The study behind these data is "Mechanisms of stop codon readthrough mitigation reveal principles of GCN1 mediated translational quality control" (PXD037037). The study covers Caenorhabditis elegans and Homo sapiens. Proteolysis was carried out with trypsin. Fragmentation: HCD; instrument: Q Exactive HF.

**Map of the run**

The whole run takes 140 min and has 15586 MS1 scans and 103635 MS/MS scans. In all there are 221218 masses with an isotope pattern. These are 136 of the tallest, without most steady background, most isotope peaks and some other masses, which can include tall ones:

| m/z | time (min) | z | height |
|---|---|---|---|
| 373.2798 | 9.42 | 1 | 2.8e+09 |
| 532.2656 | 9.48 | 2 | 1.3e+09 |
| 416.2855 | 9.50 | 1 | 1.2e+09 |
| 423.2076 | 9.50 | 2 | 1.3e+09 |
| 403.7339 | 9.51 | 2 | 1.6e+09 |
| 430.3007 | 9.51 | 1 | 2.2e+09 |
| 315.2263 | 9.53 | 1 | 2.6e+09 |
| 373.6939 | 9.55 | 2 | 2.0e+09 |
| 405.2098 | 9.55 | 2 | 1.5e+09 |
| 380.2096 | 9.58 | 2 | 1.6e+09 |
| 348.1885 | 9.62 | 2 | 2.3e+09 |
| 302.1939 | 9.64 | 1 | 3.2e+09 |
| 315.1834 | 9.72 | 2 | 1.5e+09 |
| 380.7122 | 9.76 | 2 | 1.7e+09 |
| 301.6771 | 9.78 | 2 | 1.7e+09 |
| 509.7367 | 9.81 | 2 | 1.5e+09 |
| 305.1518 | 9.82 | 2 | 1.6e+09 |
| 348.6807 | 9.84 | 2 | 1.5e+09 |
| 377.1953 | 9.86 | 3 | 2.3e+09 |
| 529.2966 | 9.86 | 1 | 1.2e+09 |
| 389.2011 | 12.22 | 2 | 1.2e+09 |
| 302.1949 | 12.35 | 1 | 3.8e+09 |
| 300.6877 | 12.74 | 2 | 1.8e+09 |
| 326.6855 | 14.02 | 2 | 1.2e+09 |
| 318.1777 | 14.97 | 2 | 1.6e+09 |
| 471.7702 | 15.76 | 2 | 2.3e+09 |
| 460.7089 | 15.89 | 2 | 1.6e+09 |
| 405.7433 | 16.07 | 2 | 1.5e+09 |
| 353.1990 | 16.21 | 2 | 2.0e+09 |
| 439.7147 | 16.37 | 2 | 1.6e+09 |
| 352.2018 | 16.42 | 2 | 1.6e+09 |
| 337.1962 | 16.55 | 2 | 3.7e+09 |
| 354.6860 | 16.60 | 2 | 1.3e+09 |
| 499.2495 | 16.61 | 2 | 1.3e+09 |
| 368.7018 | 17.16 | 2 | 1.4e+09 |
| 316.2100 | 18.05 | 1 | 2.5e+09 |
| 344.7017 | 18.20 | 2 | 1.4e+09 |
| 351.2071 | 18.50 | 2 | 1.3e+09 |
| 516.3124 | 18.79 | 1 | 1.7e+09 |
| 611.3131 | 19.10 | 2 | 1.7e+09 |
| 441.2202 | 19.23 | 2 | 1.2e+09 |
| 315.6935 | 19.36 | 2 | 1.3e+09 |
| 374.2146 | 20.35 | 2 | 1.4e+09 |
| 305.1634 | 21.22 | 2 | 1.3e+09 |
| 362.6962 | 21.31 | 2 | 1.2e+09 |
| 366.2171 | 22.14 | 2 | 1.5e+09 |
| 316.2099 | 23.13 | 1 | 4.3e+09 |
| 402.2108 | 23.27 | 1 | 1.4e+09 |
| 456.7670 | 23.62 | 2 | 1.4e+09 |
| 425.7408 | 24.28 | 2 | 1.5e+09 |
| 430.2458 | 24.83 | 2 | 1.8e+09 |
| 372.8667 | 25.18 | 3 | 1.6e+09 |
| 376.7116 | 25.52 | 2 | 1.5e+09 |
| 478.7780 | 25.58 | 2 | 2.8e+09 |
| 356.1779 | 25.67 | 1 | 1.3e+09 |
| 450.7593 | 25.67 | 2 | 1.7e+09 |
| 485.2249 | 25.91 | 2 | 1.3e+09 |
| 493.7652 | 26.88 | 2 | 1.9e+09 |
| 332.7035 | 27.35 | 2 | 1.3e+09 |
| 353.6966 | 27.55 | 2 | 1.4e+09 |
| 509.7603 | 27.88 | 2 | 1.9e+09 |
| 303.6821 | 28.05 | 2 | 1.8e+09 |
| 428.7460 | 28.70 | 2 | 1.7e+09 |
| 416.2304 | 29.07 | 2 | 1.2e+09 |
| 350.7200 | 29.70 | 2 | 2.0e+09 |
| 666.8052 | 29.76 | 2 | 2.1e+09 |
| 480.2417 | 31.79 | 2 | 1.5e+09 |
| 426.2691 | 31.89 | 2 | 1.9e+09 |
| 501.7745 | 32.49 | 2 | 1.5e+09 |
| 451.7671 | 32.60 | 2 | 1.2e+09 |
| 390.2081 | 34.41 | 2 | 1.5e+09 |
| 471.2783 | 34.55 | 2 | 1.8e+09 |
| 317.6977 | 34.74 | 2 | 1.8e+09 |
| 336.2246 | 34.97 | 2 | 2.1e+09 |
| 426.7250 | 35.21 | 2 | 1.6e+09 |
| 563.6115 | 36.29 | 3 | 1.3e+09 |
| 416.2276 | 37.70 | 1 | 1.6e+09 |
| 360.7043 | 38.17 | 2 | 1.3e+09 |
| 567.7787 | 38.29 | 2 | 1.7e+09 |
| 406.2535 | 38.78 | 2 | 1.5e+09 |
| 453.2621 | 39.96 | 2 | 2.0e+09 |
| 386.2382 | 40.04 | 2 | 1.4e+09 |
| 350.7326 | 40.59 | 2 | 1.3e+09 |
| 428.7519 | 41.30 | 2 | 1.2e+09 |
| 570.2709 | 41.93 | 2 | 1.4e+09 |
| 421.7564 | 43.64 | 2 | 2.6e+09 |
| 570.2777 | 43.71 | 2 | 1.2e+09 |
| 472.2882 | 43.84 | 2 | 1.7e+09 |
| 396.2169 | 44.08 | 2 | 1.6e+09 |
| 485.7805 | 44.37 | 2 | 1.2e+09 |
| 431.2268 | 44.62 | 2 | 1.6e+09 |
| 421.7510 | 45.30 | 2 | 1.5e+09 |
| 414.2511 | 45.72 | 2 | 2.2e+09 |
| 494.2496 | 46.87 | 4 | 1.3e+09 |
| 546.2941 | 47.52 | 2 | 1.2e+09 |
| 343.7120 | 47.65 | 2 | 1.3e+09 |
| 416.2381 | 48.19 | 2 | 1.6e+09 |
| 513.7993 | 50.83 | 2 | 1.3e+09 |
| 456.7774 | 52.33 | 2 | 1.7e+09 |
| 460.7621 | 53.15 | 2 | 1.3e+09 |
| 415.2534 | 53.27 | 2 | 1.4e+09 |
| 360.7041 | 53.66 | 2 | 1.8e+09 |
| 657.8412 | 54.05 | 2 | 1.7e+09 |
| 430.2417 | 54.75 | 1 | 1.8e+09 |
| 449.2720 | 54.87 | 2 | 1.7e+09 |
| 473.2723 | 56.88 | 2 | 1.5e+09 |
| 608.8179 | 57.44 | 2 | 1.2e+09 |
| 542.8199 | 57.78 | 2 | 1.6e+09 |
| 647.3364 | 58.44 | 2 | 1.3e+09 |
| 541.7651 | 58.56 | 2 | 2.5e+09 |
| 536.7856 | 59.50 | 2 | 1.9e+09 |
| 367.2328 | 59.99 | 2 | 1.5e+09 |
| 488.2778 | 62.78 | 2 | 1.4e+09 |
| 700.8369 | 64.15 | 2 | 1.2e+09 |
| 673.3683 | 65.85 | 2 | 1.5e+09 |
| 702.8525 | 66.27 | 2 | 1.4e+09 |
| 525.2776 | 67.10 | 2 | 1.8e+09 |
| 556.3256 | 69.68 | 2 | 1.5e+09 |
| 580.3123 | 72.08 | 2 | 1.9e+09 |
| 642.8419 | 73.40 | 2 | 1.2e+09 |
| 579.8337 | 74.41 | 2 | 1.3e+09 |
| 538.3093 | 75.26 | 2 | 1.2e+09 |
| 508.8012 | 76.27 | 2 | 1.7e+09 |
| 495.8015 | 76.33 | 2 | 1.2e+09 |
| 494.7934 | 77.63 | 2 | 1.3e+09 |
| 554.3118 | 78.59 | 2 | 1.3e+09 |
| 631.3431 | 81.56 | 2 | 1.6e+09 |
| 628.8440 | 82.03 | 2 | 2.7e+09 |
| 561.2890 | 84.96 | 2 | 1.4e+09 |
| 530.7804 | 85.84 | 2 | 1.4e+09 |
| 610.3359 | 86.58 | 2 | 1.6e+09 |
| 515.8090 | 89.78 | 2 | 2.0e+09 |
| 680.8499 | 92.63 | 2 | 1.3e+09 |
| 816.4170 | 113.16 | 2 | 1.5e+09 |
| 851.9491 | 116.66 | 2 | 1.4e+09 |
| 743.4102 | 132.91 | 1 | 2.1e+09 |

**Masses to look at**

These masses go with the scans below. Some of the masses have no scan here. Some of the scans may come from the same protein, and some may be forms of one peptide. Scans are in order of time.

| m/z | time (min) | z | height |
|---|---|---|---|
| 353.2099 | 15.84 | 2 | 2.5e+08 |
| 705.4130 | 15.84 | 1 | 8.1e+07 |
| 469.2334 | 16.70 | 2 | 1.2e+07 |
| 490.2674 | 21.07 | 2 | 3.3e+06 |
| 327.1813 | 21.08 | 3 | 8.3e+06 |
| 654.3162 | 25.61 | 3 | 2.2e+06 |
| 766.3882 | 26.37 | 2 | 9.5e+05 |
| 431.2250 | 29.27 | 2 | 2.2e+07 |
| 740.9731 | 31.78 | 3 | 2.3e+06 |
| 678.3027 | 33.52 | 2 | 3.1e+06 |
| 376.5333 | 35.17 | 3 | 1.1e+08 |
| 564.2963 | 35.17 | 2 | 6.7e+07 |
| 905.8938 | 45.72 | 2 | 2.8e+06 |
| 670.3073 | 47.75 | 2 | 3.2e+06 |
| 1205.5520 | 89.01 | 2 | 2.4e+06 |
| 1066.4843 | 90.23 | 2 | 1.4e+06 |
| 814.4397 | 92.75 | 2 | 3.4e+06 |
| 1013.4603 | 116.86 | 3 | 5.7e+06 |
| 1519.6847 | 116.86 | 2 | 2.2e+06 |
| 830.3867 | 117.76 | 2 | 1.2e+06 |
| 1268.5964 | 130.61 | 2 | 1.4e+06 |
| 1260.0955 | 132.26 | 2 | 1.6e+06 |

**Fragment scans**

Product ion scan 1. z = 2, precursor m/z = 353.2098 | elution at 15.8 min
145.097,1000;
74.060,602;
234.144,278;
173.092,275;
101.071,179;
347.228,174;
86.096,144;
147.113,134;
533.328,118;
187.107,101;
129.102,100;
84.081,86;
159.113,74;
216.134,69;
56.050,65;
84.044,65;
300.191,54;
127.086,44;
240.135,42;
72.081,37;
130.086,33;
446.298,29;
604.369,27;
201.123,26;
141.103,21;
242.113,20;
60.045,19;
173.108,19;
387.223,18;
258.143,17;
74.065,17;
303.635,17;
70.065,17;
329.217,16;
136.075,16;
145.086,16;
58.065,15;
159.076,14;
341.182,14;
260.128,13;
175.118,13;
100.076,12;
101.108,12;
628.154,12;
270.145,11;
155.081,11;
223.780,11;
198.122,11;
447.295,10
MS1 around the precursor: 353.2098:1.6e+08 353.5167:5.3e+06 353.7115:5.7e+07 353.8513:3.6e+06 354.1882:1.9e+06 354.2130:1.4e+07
Annotated peaks: 147.113 y1, 234.144 y2, 347.228 y3, 446.298 y4, 533.328 y5, 604.369 y6, 173.092 b2, 260.128 b3, 129.102 y1-18, 130.086 y1-17, 216.134 y2-18, 329.217 y3-18, 155.081 b2-18, 242.113 b3-18, 341.182 b4-18, 74.060 a1, 145.097 a2, 159.076 int AS, 159.113 int SV-28, 187.107 int SV, 201.123 int LS, 240.135 int ASV-18, 258.143 int ASV, 300.191 int SVL, 387.223 int SVLS, 60.045 imm. S, 72.081 imm. V, 84.081 imm. K-17, 86.096 imm. L/I, 101.108 imm. K
Leading candidate: TASVLSK - very high
Source protein: Ribosomal L1 domain-containing protein 1 (RSL1D1, O76021, Homo sapiens)

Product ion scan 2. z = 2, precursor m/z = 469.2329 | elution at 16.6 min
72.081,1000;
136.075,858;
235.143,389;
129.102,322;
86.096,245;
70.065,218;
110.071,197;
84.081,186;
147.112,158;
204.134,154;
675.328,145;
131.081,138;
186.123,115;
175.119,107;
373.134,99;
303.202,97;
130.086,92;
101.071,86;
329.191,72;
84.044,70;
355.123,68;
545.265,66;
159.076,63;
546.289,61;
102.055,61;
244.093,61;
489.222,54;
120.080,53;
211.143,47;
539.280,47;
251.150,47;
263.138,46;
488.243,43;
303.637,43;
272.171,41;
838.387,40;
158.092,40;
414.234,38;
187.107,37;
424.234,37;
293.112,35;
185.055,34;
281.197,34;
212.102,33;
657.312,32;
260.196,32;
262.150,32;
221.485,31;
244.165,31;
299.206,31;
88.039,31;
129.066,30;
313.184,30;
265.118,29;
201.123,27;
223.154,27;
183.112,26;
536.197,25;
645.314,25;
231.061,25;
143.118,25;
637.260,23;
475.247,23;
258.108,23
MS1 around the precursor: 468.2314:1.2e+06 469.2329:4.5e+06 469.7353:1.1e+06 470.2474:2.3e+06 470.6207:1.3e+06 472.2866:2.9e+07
Annotated peaks: 175.119 y1, 546.289 y4, 675.328 y5, 838.387 y6, 263.138 b2, 158.092 y1-17, 657.312 y5-18, 235.143 a2, 265.118 int YE-28, 293.112 int YE, 72.081 imm. V, 84.044 imm. E-18, 86.096 imm. L/I, 102.055 imm. E, 136.075 imm. Y
Leading candidate: VYEELER - low
Source protein: CYtochrome P450 family (cyp-33e1, Q27482, Caenorhabditis elegans), if the peptide is right

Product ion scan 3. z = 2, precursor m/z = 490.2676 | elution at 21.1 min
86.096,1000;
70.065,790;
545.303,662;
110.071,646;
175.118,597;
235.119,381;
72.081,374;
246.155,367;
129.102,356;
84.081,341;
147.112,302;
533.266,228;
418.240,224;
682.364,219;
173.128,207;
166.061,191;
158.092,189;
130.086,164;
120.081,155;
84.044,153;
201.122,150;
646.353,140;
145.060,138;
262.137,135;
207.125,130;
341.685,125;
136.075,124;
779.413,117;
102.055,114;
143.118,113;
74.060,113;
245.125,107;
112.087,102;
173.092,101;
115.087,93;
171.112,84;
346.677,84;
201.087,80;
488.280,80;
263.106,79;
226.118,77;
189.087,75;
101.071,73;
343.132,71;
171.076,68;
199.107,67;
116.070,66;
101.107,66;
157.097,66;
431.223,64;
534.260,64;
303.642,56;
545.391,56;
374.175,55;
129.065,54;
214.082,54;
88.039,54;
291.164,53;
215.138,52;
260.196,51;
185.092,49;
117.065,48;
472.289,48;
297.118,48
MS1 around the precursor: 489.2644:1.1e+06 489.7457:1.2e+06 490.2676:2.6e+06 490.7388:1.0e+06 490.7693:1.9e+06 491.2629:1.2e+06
Annotated peaks: 175.118 y1, 246.155 y2, 488.280 y4, 545.303 y5, 682.364 y6, 341.685 y6(2+), 779.413 y7, 201.122 b2, 158.092 y1-17, 173.128 a2, 143.118 int GL-28, 157.097 int SP-28, 171.112 int GL, 173.092 int EA-28, 185.092 int SP, 201.087 int EA, 207.125 int PH-28, 235.119 int PH, 70.065 imm. P, 84.044 imm. E-18, 86.096 imm. L/I, 102.055 imm. E, 110.071 imm. H, 112.087 imm. R-17
Leading candidate: ISPHGLEAR - very high
Source protein: RING finger and SPRY domain-containing protein 1 (RSPRY1, Q96DX4, Homo sapiens)

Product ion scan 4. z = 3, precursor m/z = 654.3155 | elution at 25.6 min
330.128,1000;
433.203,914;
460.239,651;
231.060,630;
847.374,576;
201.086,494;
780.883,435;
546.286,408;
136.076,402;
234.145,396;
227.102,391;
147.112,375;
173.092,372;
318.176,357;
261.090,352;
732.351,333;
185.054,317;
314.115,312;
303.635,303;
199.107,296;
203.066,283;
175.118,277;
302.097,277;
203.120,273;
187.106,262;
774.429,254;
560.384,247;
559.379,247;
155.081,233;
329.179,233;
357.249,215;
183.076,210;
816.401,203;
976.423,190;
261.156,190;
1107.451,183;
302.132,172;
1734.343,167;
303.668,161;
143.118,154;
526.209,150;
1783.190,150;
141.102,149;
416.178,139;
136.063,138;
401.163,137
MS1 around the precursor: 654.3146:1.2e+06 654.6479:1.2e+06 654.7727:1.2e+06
Annotated peaks: 147.112 y1, 234.145 y2, 460.239 y4, 774.429 y6, 732.351 y13(2+), 780.883 y14(2+), 816.401 y15(2+), 231.060 b2, 330.128 b3, 401.163 b4, 173.092 y3-18(2+), 203.066 a2, 302.132 a3
Leading candidate: DDVAPESGDTTVKK(+58.01)PESK - very low or DDVAPESGDTTVK(+58.01)KPESK - very low
Same sequence; the site is what is uncertain.
Source protein: Ribosomal L1 domain-containing protein 1 (RSL1D1, O76021, Homo sapiens), if the peptide is right

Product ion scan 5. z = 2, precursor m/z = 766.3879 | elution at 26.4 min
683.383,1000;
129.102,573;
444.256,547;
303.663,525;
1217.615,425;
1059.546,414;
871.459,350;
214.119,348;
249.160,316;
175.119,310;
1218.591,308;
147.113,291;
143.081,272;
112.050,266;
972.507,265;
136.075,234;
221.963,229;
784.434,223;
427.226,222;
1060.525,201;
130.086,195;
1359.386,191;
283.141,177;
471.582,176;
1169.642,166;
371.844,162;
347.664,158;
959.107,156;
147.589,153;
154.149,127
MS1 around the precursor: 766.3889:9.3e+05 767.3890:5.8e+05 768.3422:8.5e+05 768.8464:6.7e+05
Annotated peaks: 175.119 y1, 444.256 y4, 683.383 y7, 784.434 y8, 871.459 y9, 972.507 y10, 1059.546 y11, 1217.615 y13, 143.081 b2, 214.119 b3, 427.226 y4-17
Leading candidate: AAATGTSTSTPAAPTAR - very high
Source protein: Ribosomal L1 domain-containing protein 1 (RSL1D1, O76021, Homo sapiens)

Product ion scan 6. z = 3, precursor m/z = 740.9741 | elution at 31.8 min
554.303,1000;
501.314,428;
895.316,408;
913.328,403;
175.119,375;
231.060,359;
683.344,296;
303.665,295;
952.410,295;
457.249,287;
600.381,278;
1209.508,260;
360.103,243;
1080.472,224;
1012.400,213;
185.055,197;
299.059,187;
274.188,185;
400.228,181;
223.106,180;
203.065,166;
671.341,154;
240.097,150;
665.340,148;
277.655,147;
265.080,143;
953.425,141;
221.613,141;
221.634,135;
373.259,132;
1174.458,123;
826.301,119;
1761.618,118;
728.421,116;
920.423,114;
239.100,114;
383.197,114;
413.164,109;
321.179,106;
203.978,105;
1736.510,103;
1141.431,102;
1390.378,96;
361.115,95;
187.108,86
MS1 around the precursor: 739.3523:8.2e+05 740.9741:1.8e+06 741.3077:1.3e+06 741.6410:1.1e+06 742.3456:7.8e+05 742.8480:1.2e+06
Annotated peaks: 175.119 y1, 400.228 y3, 457.249 y4, 554.303 y5, 277.655 y5(2+), 683.344 y6, 952.410 y9, 1080.472 y10, 1209.508 y11, 826.301 b6, 913.328 b7, 1012.400 b8, 1141.431 b9, 383.197 y3-17, 665.340 y6-18, 895.316 b7-18, 185.055 int DS-18, 187.108 int SV, 203.065 int DS
Leading candidate: M(+15.99)REDYDSVEQD(-18.01)GDEPGPQR - low or M(+15.99)REDYDSVEQDGD(-18.01)EPGPQR - low
Same sequence; the site is what is uncertain.
Source protein: RNA-binding protein 8A (RBM8A, Q9Y5S9, Homo sapiens)

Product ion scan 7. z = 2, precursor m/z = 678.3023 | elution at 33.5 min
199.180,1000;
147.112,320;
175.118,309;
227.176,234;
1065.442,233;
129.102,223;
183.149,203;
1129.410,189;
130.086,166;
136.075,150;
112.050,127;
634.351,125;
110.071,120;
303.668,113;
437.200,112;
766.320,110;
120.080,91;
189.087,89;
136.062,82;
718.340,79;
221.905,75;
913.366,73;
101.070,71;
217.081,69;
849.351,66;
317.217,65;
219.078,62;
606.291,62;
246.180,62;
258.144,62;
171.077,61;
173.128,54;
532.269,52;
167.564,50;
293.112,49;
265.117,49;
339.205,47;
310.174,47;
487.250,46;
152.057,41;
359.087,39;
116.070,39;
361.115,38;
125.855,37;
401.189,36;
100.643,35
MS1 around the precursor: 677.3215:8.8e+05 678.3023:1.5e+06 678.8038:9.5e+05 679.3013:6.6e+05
Annotated peaks: 147.112 y1, 246.180 y2, 317.217 y3, 606.291 y5, 766.320 y6, 913.366 y7, 1129.410 y9, 227.176 b2, 129.102 y1-18, 130.086 y1-17, 199.180 a2, 189.087 int SE-28, 217.081 int SE, 361.115 int C(+57.02)EA
Leading candidate: LISEM(+15.99)C(+57.02)C(+57.02)EAVK - very high
Source protein: Nucleolar complex protein 3 homolog (NOC3L, Q8WTT2, Homo sapiens)

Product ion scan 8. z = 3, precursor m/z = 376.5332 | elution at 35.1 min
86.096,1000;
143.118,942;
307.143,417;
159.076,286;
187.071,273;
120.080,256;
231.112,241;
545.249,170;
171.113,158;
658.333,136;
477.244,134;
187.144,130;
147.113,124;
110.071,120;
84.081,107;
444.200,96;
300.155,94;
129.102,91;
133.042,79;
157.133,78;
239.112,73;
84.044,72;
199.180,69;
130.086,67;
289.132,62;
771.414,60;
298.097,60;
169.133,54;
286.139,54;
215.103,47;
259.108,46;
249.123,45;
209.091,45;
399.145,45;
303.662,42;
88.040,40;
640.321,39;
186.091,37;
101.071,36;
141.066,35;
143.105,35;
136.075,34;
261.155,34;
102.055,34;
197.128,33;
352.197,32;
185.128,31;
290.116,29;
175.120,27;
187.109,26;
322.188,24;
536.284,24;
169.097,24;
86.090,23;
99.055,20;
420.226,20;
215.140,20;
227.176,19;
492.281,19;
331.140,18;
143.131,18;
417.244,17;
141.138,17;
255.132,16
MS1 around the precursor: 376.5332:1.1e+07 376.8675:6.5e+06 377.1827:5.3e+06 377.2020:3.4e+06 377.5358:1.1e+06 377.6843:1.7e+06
Annotated peaks: 147.113 y1, 307.143 y2, 444.200 y3, 545.249 y4, 658.333 y5, 771.414 y6, 171.113 b2, 286.139 b3, 129.102 y1-18, 130.086 y1-17, 289.132 y2-18, 290.116 y2-17, 640.321 y5-18, 143.118 a2, 157.133 int AL-28, 159.076 int DA-28, 185.128 int AL, 187.071 int DA, 187.109 int VD-28, 187.144 int LT-28, 197.128 int LT-18, 199.180 int LL-28, 215.103 int VD, 215.140 int LT, 227.176 int LL, 239.112 int TH, 298.097 int HC(+57.02), 300.155 int DAL, 352.197 int LTH, 399.145 int THC(+57.02), 84.081 imm. K-17, 86.096 imm. L/I, 88.040 imm. D, 110.071 imm. H, 133.042 imm. C(cam)
Leading candidate: AVDALLTHC(+57.02)K - very high
Source protein: Ribosomal L1 domain-containing protein 1 (RSL1D1, O76021, Homo sapiens)

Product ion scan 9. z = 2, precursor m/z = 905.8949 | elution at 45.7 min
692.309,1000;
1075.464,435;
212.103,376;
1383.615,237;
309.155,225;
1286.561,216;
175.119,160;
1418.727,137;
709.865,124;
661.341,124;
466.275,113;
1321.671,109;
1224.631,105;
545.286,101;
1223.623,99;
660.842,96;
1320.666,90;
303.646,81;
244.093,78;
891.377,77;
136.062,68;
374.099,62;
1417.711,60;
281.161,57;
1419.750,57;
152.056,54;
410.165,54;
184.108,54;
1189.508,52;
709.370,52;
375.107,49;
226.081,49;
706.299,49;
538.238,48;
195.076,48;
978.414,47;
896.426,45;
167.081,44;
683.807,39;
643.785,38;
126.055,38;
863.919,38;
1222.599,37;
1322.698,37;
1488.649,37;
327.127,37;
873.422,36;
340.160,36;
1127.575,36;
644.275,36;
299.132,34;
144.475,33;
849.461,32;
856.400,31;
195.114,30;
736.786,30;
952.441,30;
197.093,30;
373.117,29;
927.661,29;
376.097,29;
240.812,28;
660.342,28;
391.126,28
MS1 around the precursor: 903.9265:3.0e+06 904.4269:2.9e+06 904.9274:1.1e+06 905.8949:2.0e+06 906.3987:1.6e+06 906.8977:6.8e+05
Annotated peaks: 175.119 y1, 545.286 y4, 891.377 y7, 978.414 y8, 1075.464 y9, 538.238 y9(2+), 1189.508 y10, 1286.561 y11, 643.785 y11(2+), 1383.615 y12, 692.309 y12(2+), 410.165 b4-18, 184.108 int PN-28, 195.114 int PP, 212.103 int PN, 309.155 int PNP
Leading candidate: ESPNPPNPSGQ(+0.98)C(+57.02)PIC(+57.02)R - high
Source protein: Large ribosomal subunit protein mL66 (MRPS18A, Q9NVS2, Homo sapiens)

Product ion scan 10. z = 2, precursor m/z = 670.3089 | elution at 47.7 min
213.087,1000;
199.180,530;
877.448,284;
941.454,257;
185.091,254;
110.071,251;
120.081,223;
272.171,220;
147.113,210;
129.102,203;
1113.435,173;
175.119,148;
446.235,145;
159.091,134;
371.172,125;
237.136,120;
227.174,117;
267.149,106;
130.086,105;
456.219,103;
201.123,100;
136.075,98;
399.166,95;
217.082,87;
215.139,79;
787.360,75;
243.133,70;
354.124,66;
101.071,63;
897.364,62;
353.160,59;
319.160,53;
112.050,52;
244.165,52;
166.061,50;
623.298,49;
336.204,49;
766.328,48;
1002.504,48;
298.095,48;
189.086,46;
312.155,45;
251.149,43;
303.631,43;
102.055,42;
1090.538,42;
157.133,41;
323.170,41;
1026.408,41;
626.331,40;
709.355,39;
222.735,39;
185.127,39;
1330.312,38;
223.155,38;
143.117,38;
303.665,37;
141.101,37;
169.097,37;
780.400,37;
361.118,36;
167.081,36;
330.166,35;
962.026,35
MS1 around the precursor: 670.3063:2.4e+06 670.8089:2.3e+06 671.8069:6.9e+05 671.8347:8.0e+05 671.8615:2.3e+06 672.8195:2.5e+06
Compared with scan 7, the neutral mass is about 15.99 Da lighter. Recurring here: that scan's b2, y1 and y6. Shifted by that mass: that scan's y7 to 897.364, y9 to 1113.435.
Annotated peaks: 147.113 y1, 766.328 y6, 897.364 y7, 1026.408 y8, 1113.435 y9, 227.174 b2, 129.102 y1-18, 130.086 y1-17, 199.180 a2, 102.055 imm. E
Leading candidate: LISEMC(+57.02)C(+57.02)EAVK - high
Source protein: Nucleolar complex protein 3 homolog (NOC3L, Q8WTT2, Homo sapiens)

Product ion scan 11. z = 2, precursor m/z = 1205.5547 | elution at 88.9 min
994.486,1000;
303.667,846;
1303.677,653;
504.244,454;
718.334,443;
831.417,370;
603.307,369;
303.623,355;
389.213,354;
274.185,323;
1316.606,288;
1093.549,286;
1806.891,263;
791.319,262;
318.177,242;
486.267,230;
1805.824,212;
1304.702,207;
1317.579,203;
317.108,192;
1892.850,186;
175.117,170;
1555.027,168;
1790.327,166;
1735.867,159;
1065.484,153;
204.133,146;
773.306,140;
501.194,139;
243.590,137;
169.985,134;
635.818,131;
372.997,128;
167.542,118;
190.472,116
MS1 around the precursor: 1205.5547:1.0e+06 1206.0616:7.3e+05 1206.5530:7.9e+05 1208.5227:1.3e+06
Annotated peaks: 204.133 y2, 318.177 y3, 389.213 y4, 504.244 y5, 603.307 y6, 718.334 y7, 831.417 y8, 994.486 y9, 1093.549 y10, 1303.677 y12, 1735.867 y17, 317.108 b4, 501.194 b6, 1805.824 y18-17
Leading candidate: GSGDPSSSSSSGNPLVYLDVDANGK - very high
Source protein: Peptidyl-prolyl cis-trans isomerase F, mitochondrial (PPIF, P30405, Homo sapiens)

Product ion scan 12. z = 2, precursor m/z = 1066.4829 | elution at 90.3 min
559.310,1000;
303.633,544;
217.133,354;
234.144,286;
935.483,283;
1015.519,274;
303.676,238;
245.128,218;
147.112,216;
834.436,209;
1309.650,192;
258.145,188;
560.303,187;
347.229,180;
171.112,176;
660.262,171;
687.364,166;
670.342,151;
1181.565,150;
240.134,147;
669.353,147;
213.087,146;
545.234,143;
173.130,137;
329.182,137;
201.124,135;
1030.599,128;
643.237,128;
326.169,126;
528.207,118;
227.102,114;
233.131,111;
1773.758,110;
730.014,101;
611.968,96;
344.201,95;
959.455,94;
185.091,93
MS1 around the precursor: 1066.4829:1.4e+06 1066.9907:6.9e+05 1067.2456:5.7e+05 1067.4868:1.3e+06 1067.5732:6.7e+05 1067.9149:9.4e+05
Annotated peaks: 147.112 y1, 234.144 y2, 347.229 y3, 559.310 y5, 687.364 y6, 834.436 y7, 935.483 y8, 1309.650 y11, 245.128 b2, 545.234 b5, 660.262 b6, 669.353 y6-18, 670.342 y6-17, 528.207 b5-17, 643.237 b6-17, 217.133 a2, 173.130 int LS-28, 185.091 int PD-28, 201.124 int LS, 213.087 int PD, 326.169 int PDL
Leading candidate: PFNGEDYTC(+57.02)ITFQPDLSK - very high
Source protein: DNA topoisomerase 2-alpha (TOP2A, P11388, Homo sapiens)

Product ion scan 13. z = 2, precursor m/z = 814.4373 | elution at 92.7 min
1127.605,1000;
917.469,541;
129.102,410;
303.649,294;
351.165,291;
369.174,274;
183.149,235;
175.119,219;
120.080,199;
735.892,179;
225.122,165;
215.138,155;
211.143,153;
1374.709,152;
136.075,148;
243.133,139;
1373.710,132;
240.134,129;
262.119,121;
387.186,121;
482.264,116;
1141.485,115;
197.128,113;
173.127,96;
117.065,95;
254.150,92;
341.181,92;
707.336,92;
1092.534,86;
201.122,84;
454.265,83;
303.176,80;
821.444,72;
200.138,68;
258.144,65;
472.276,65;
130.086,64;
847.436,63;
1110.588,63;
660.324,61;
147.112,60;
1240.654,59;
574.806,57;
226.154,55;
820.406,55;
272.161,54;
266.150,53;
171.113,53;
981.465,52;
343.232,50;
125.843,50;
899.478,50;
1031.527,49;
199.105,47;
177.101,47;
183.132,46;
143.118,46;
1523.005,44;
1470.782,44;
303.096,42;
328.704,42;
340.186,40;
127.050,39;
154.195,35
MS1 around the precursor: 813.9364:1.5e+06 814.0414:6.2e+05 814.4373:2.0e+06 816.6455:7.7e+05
Annotated peaks: -
Leading candidate: no reliable match

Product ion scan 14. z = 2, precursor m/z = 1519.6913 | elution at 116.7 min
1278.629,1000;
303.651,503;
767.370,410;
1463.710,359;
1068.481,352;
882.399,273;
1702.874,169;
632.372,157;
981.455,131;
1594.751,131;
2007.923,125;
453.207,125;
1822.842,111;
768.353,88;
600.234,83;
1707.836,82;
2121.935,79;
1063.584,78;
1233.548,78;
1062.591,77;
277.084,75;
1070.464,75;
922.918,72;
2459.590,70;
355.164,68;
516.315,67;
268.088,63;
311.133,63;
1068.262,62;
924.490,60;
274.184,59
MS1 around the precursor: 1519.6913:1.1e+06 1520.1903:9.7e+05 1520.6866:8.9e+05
Annotated peaks: 274.184 y2, 767.370 y5, 882.399 y6, 981.455 y7, 1068.481 y8, 1278.629 y10, 1463.710 y12, 1594.751 y13, 1707.836 y14, 1822.842 y15, 2007.923 y17, 311.133 b3-18, 453.207 b5-18, 600.234 b6-18, 1070.464 b11-18, 277.084 int M(+15.99)E
Leading candidate: EAQAAM(+15.99)EGLNGQDLMGQPISVDWC(+57.02)FVR - high
Source protein: RNA-binding protein 8A (RBM8A, Q9Y5S9, Homo sapiens)

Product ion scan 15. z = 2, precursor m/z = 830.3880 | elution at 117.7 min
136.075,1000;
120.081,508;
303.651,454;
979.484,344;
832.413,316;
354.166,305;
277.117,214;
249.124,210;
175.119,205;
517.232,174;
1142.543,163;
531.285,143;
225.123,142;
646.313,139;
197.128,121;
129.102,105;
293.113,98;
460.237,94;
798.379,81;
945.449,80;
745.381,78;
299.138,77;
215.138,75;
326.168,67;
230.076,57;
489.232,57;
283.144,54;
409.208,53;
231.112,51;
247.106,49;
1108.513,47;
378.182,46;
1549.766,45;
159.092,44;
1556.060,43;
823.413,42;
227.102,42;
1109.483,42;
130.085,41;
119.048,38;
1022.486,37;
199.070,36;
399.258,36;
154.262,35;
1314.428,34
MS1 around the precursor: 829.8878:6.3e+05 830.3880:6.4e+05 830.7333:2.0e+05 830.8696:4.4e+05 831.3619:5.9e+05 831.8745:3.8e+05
Annotated peaks: -
Leading candidate: unknown

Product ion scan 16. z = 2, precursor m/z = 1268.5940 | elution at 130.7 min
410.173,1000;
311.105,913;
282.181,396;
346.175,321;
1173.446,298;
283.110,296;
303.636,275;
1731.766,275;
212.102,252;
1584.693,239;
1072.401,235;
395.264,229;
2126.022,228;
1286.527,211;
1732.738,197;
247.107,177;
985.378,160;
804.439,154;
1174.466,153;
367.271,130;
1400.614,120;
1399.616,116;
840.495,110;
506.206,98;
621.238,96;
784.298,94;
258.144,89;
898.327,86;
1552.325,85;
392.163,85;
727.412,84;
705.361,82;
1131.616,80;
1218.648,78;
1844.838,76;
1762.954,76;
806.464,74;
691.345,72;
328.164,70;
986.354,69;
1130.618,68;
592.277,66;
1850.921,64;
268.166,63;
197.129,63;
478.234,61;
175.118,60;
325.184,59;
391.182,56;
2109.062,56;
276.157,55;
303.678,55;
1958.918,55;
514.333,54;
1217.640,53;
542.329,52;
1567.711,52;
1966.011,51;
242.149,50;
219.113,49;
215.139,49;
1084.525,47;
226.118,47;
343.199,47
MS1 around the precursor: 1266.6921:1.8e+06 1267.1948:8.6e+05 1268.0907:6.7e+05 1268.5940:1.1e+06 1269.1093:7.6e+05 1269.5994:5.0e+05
Annotated peaks: 276.157 y2, 391.182 y3, 506.206 y4, 621.238 y5, 784.298 y6, 898.327 y7, 985.378 y8, 1072.401 y9, 1173.446 y10, 1286.527 y11, 1399.616 y12, 1584.693 y14, 1731.766 y15, 1844.838 y16, 2126.022 y19, 311.105 b2, 410.173 b3, 691.345 b6, 804.439 b7, 258.144 y2-18, 247.107 b2-64, 346.175 b3-64, 392.163 b3-18, 283.110 a2, 197.129 int VP, 215.139 int LT, 242.149 int QL, 268.166 int VPA, 282.181 int PAL, 395.264 int PALI, 542.329 int PALIF, 1400.614 y12+i
Leading candidate: M(+15.99)YVPALIFGQLLTSSNYDDDEK at M+1 - high
Source protein: DNA topoisomerase 2-alpha (TOP2A, P11388, Homo sapiens)

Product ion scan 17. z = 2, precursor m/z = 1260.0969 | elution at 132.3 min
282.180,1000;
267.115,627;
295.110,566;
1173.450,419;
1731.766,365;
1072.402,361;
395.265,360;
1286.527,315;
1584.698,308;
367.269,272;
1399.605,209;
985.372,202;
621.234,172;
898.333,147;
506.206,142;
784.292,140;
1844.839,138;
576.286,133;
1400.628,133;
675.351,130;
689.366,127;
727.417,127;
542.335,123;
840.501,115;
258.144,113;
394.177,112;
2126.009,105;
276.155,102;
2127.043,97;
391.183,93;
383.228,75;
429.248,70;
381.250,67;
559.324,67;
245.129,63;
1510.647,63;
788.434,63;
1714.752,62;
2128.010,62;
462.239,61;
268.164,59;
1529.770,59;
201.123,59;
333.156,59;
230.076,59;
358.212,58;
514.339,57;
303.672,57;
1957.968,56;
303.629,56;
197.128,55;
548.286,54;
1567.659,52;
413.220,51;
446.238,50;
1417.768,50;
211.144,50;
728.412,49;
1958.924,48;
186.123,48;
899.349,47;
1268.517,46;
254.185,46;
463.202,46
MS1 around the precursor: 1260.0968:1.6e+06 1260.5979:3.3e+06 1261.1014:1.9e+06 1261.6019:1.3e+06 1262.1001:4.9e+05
Annotated peaks: 276.155 y2, 391.183 y3, 506.206 y4, 621.234 y5, 784.292 y6, 898.333 y7, 985.372 y8, 1072.402 y9, 1173.450 y10, 1286.527 y11, 1399.605 y12, 1584.698 y14, 1731.766 y15, 1844.839 y16, 2126.009 y19, 295.110 b2, 394.177 b3, 675.351 b6, 788.434 b7, 258.144 y2-18, 1268.517 y11-18, 1510.647 y13-17, 1567.659 y14-17, 1714.752 y15-17, 267.115 a2, 197.128 int VP, 268.164 int VPA, 282.180 int PAL, 333.156 int FGQ, 381.250 int VPAL, 395.265 int PALI, 446.238 int IFGQ, 542.335 int PALIF
Leading candidate: MYVPALIFGQLLTSSNYDDDEK - very high
Source protein: DNA topoisomerase 2-alpha (TOP2A, P11388, Homo sapiens)

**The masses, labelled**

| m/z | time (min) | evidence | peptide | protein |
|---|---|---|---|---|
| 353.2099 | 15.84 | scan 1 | TASVLSK | RSL1D1 |
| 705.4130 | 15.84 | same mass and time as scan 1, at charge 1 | TASVLSK | RSL1D1 |
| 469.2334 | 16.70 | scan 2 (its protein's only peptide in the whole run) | VYEELER (uncertain) | cyp-33e1, if the peptide is right (rests on one peptide) |
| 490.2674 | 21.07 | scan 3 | ISPHGLEAR | RSPRY1 |
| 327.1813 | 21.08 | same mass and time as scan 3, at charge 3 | ISPHGLEAR | RSPRY1 |
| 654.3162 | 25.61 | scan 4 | DDVAPESGDTTVKK(+58.01)PESK (only a guess) | RSL1D1, if the peptide is right |
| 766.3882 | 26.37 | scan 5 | AAATGTSTSTPAAPTAR | RSL1D1 |
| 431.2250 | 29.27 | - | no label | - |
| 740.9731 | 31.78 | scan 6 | M(+15.99)REDYDSVEQD(-18.01)GDEPGPQR (site uncertain) | RBM8A |
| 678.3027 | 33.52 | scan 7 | LISEM(+15.99)C(+57.02)C(+57.02)EAVK | NOC3L |
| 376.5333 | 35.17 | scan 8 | AVDALLTHC(+57.02)K | RSL1D1 |
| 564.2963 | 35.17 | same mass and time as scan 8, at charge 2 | AVDALLTHC(+57.02)K | RSL1D1 |
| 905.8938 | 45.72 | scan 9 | ESPNPPNPSGQ(+0.98)C(+57.02)PIC(+57.02)R | MRPS18A |
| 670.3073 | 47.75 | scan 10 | LISEMC(+57.02)C(+57.02)EAVK | NOC3L |
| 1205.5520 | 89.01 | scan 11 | GSGDPSSSSSSGNPLVYLDVDANGK | PPIF |
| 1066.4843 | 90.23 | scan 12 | PFNGEDYTC(+57.02)ITFQPDLSK | TOP2A |
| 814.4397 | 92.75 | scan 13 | no label | - |
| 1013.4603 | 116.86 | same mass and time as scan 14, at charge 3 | EAQAAM(+15.99)EGLNGQDLMGQPISVDWC(+57.02)FVR | RBM8A |
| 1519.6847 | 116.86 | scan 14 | EAQAAM(+15.99)EGLNGQDLMGQPISVDWC(+57.02)FVR | RBM8A |
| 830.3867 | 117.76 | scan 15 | no label | - |
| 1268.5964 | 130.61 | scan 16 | M(+15.99)YVPALIFGQLLTSSNYDDDEK at M+1 | TOP2A |
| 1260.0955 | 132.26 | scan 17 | MYVPALIFGQLLTSSNYDDDEK | TOP2A |

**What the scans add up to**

- Scans 1, 5 and 8: 3 peptides of Ribosomal L1 domain-containing protein 1 (RSL1D1, O76021, Homo sapiens). These scans cover residues 12-28, 39-48 and 312-318 of its 490 residues. Scan 4 may belong here too.
- Scans 6 and 14: 2 peptides of RNA-binding protein 8A (RBM8A, Q9Y5S9, Homo sapiens). These scans cover residues 50-68 and 126-152 of its 174 residues.
- Scans 12, 16 and 17: 2 peptides of DNA topoisomerase 2-alpha (TOP2A, P11388, Homo sapiens). These scans cover residues 135-156 and 208-225 of its 1531 residues.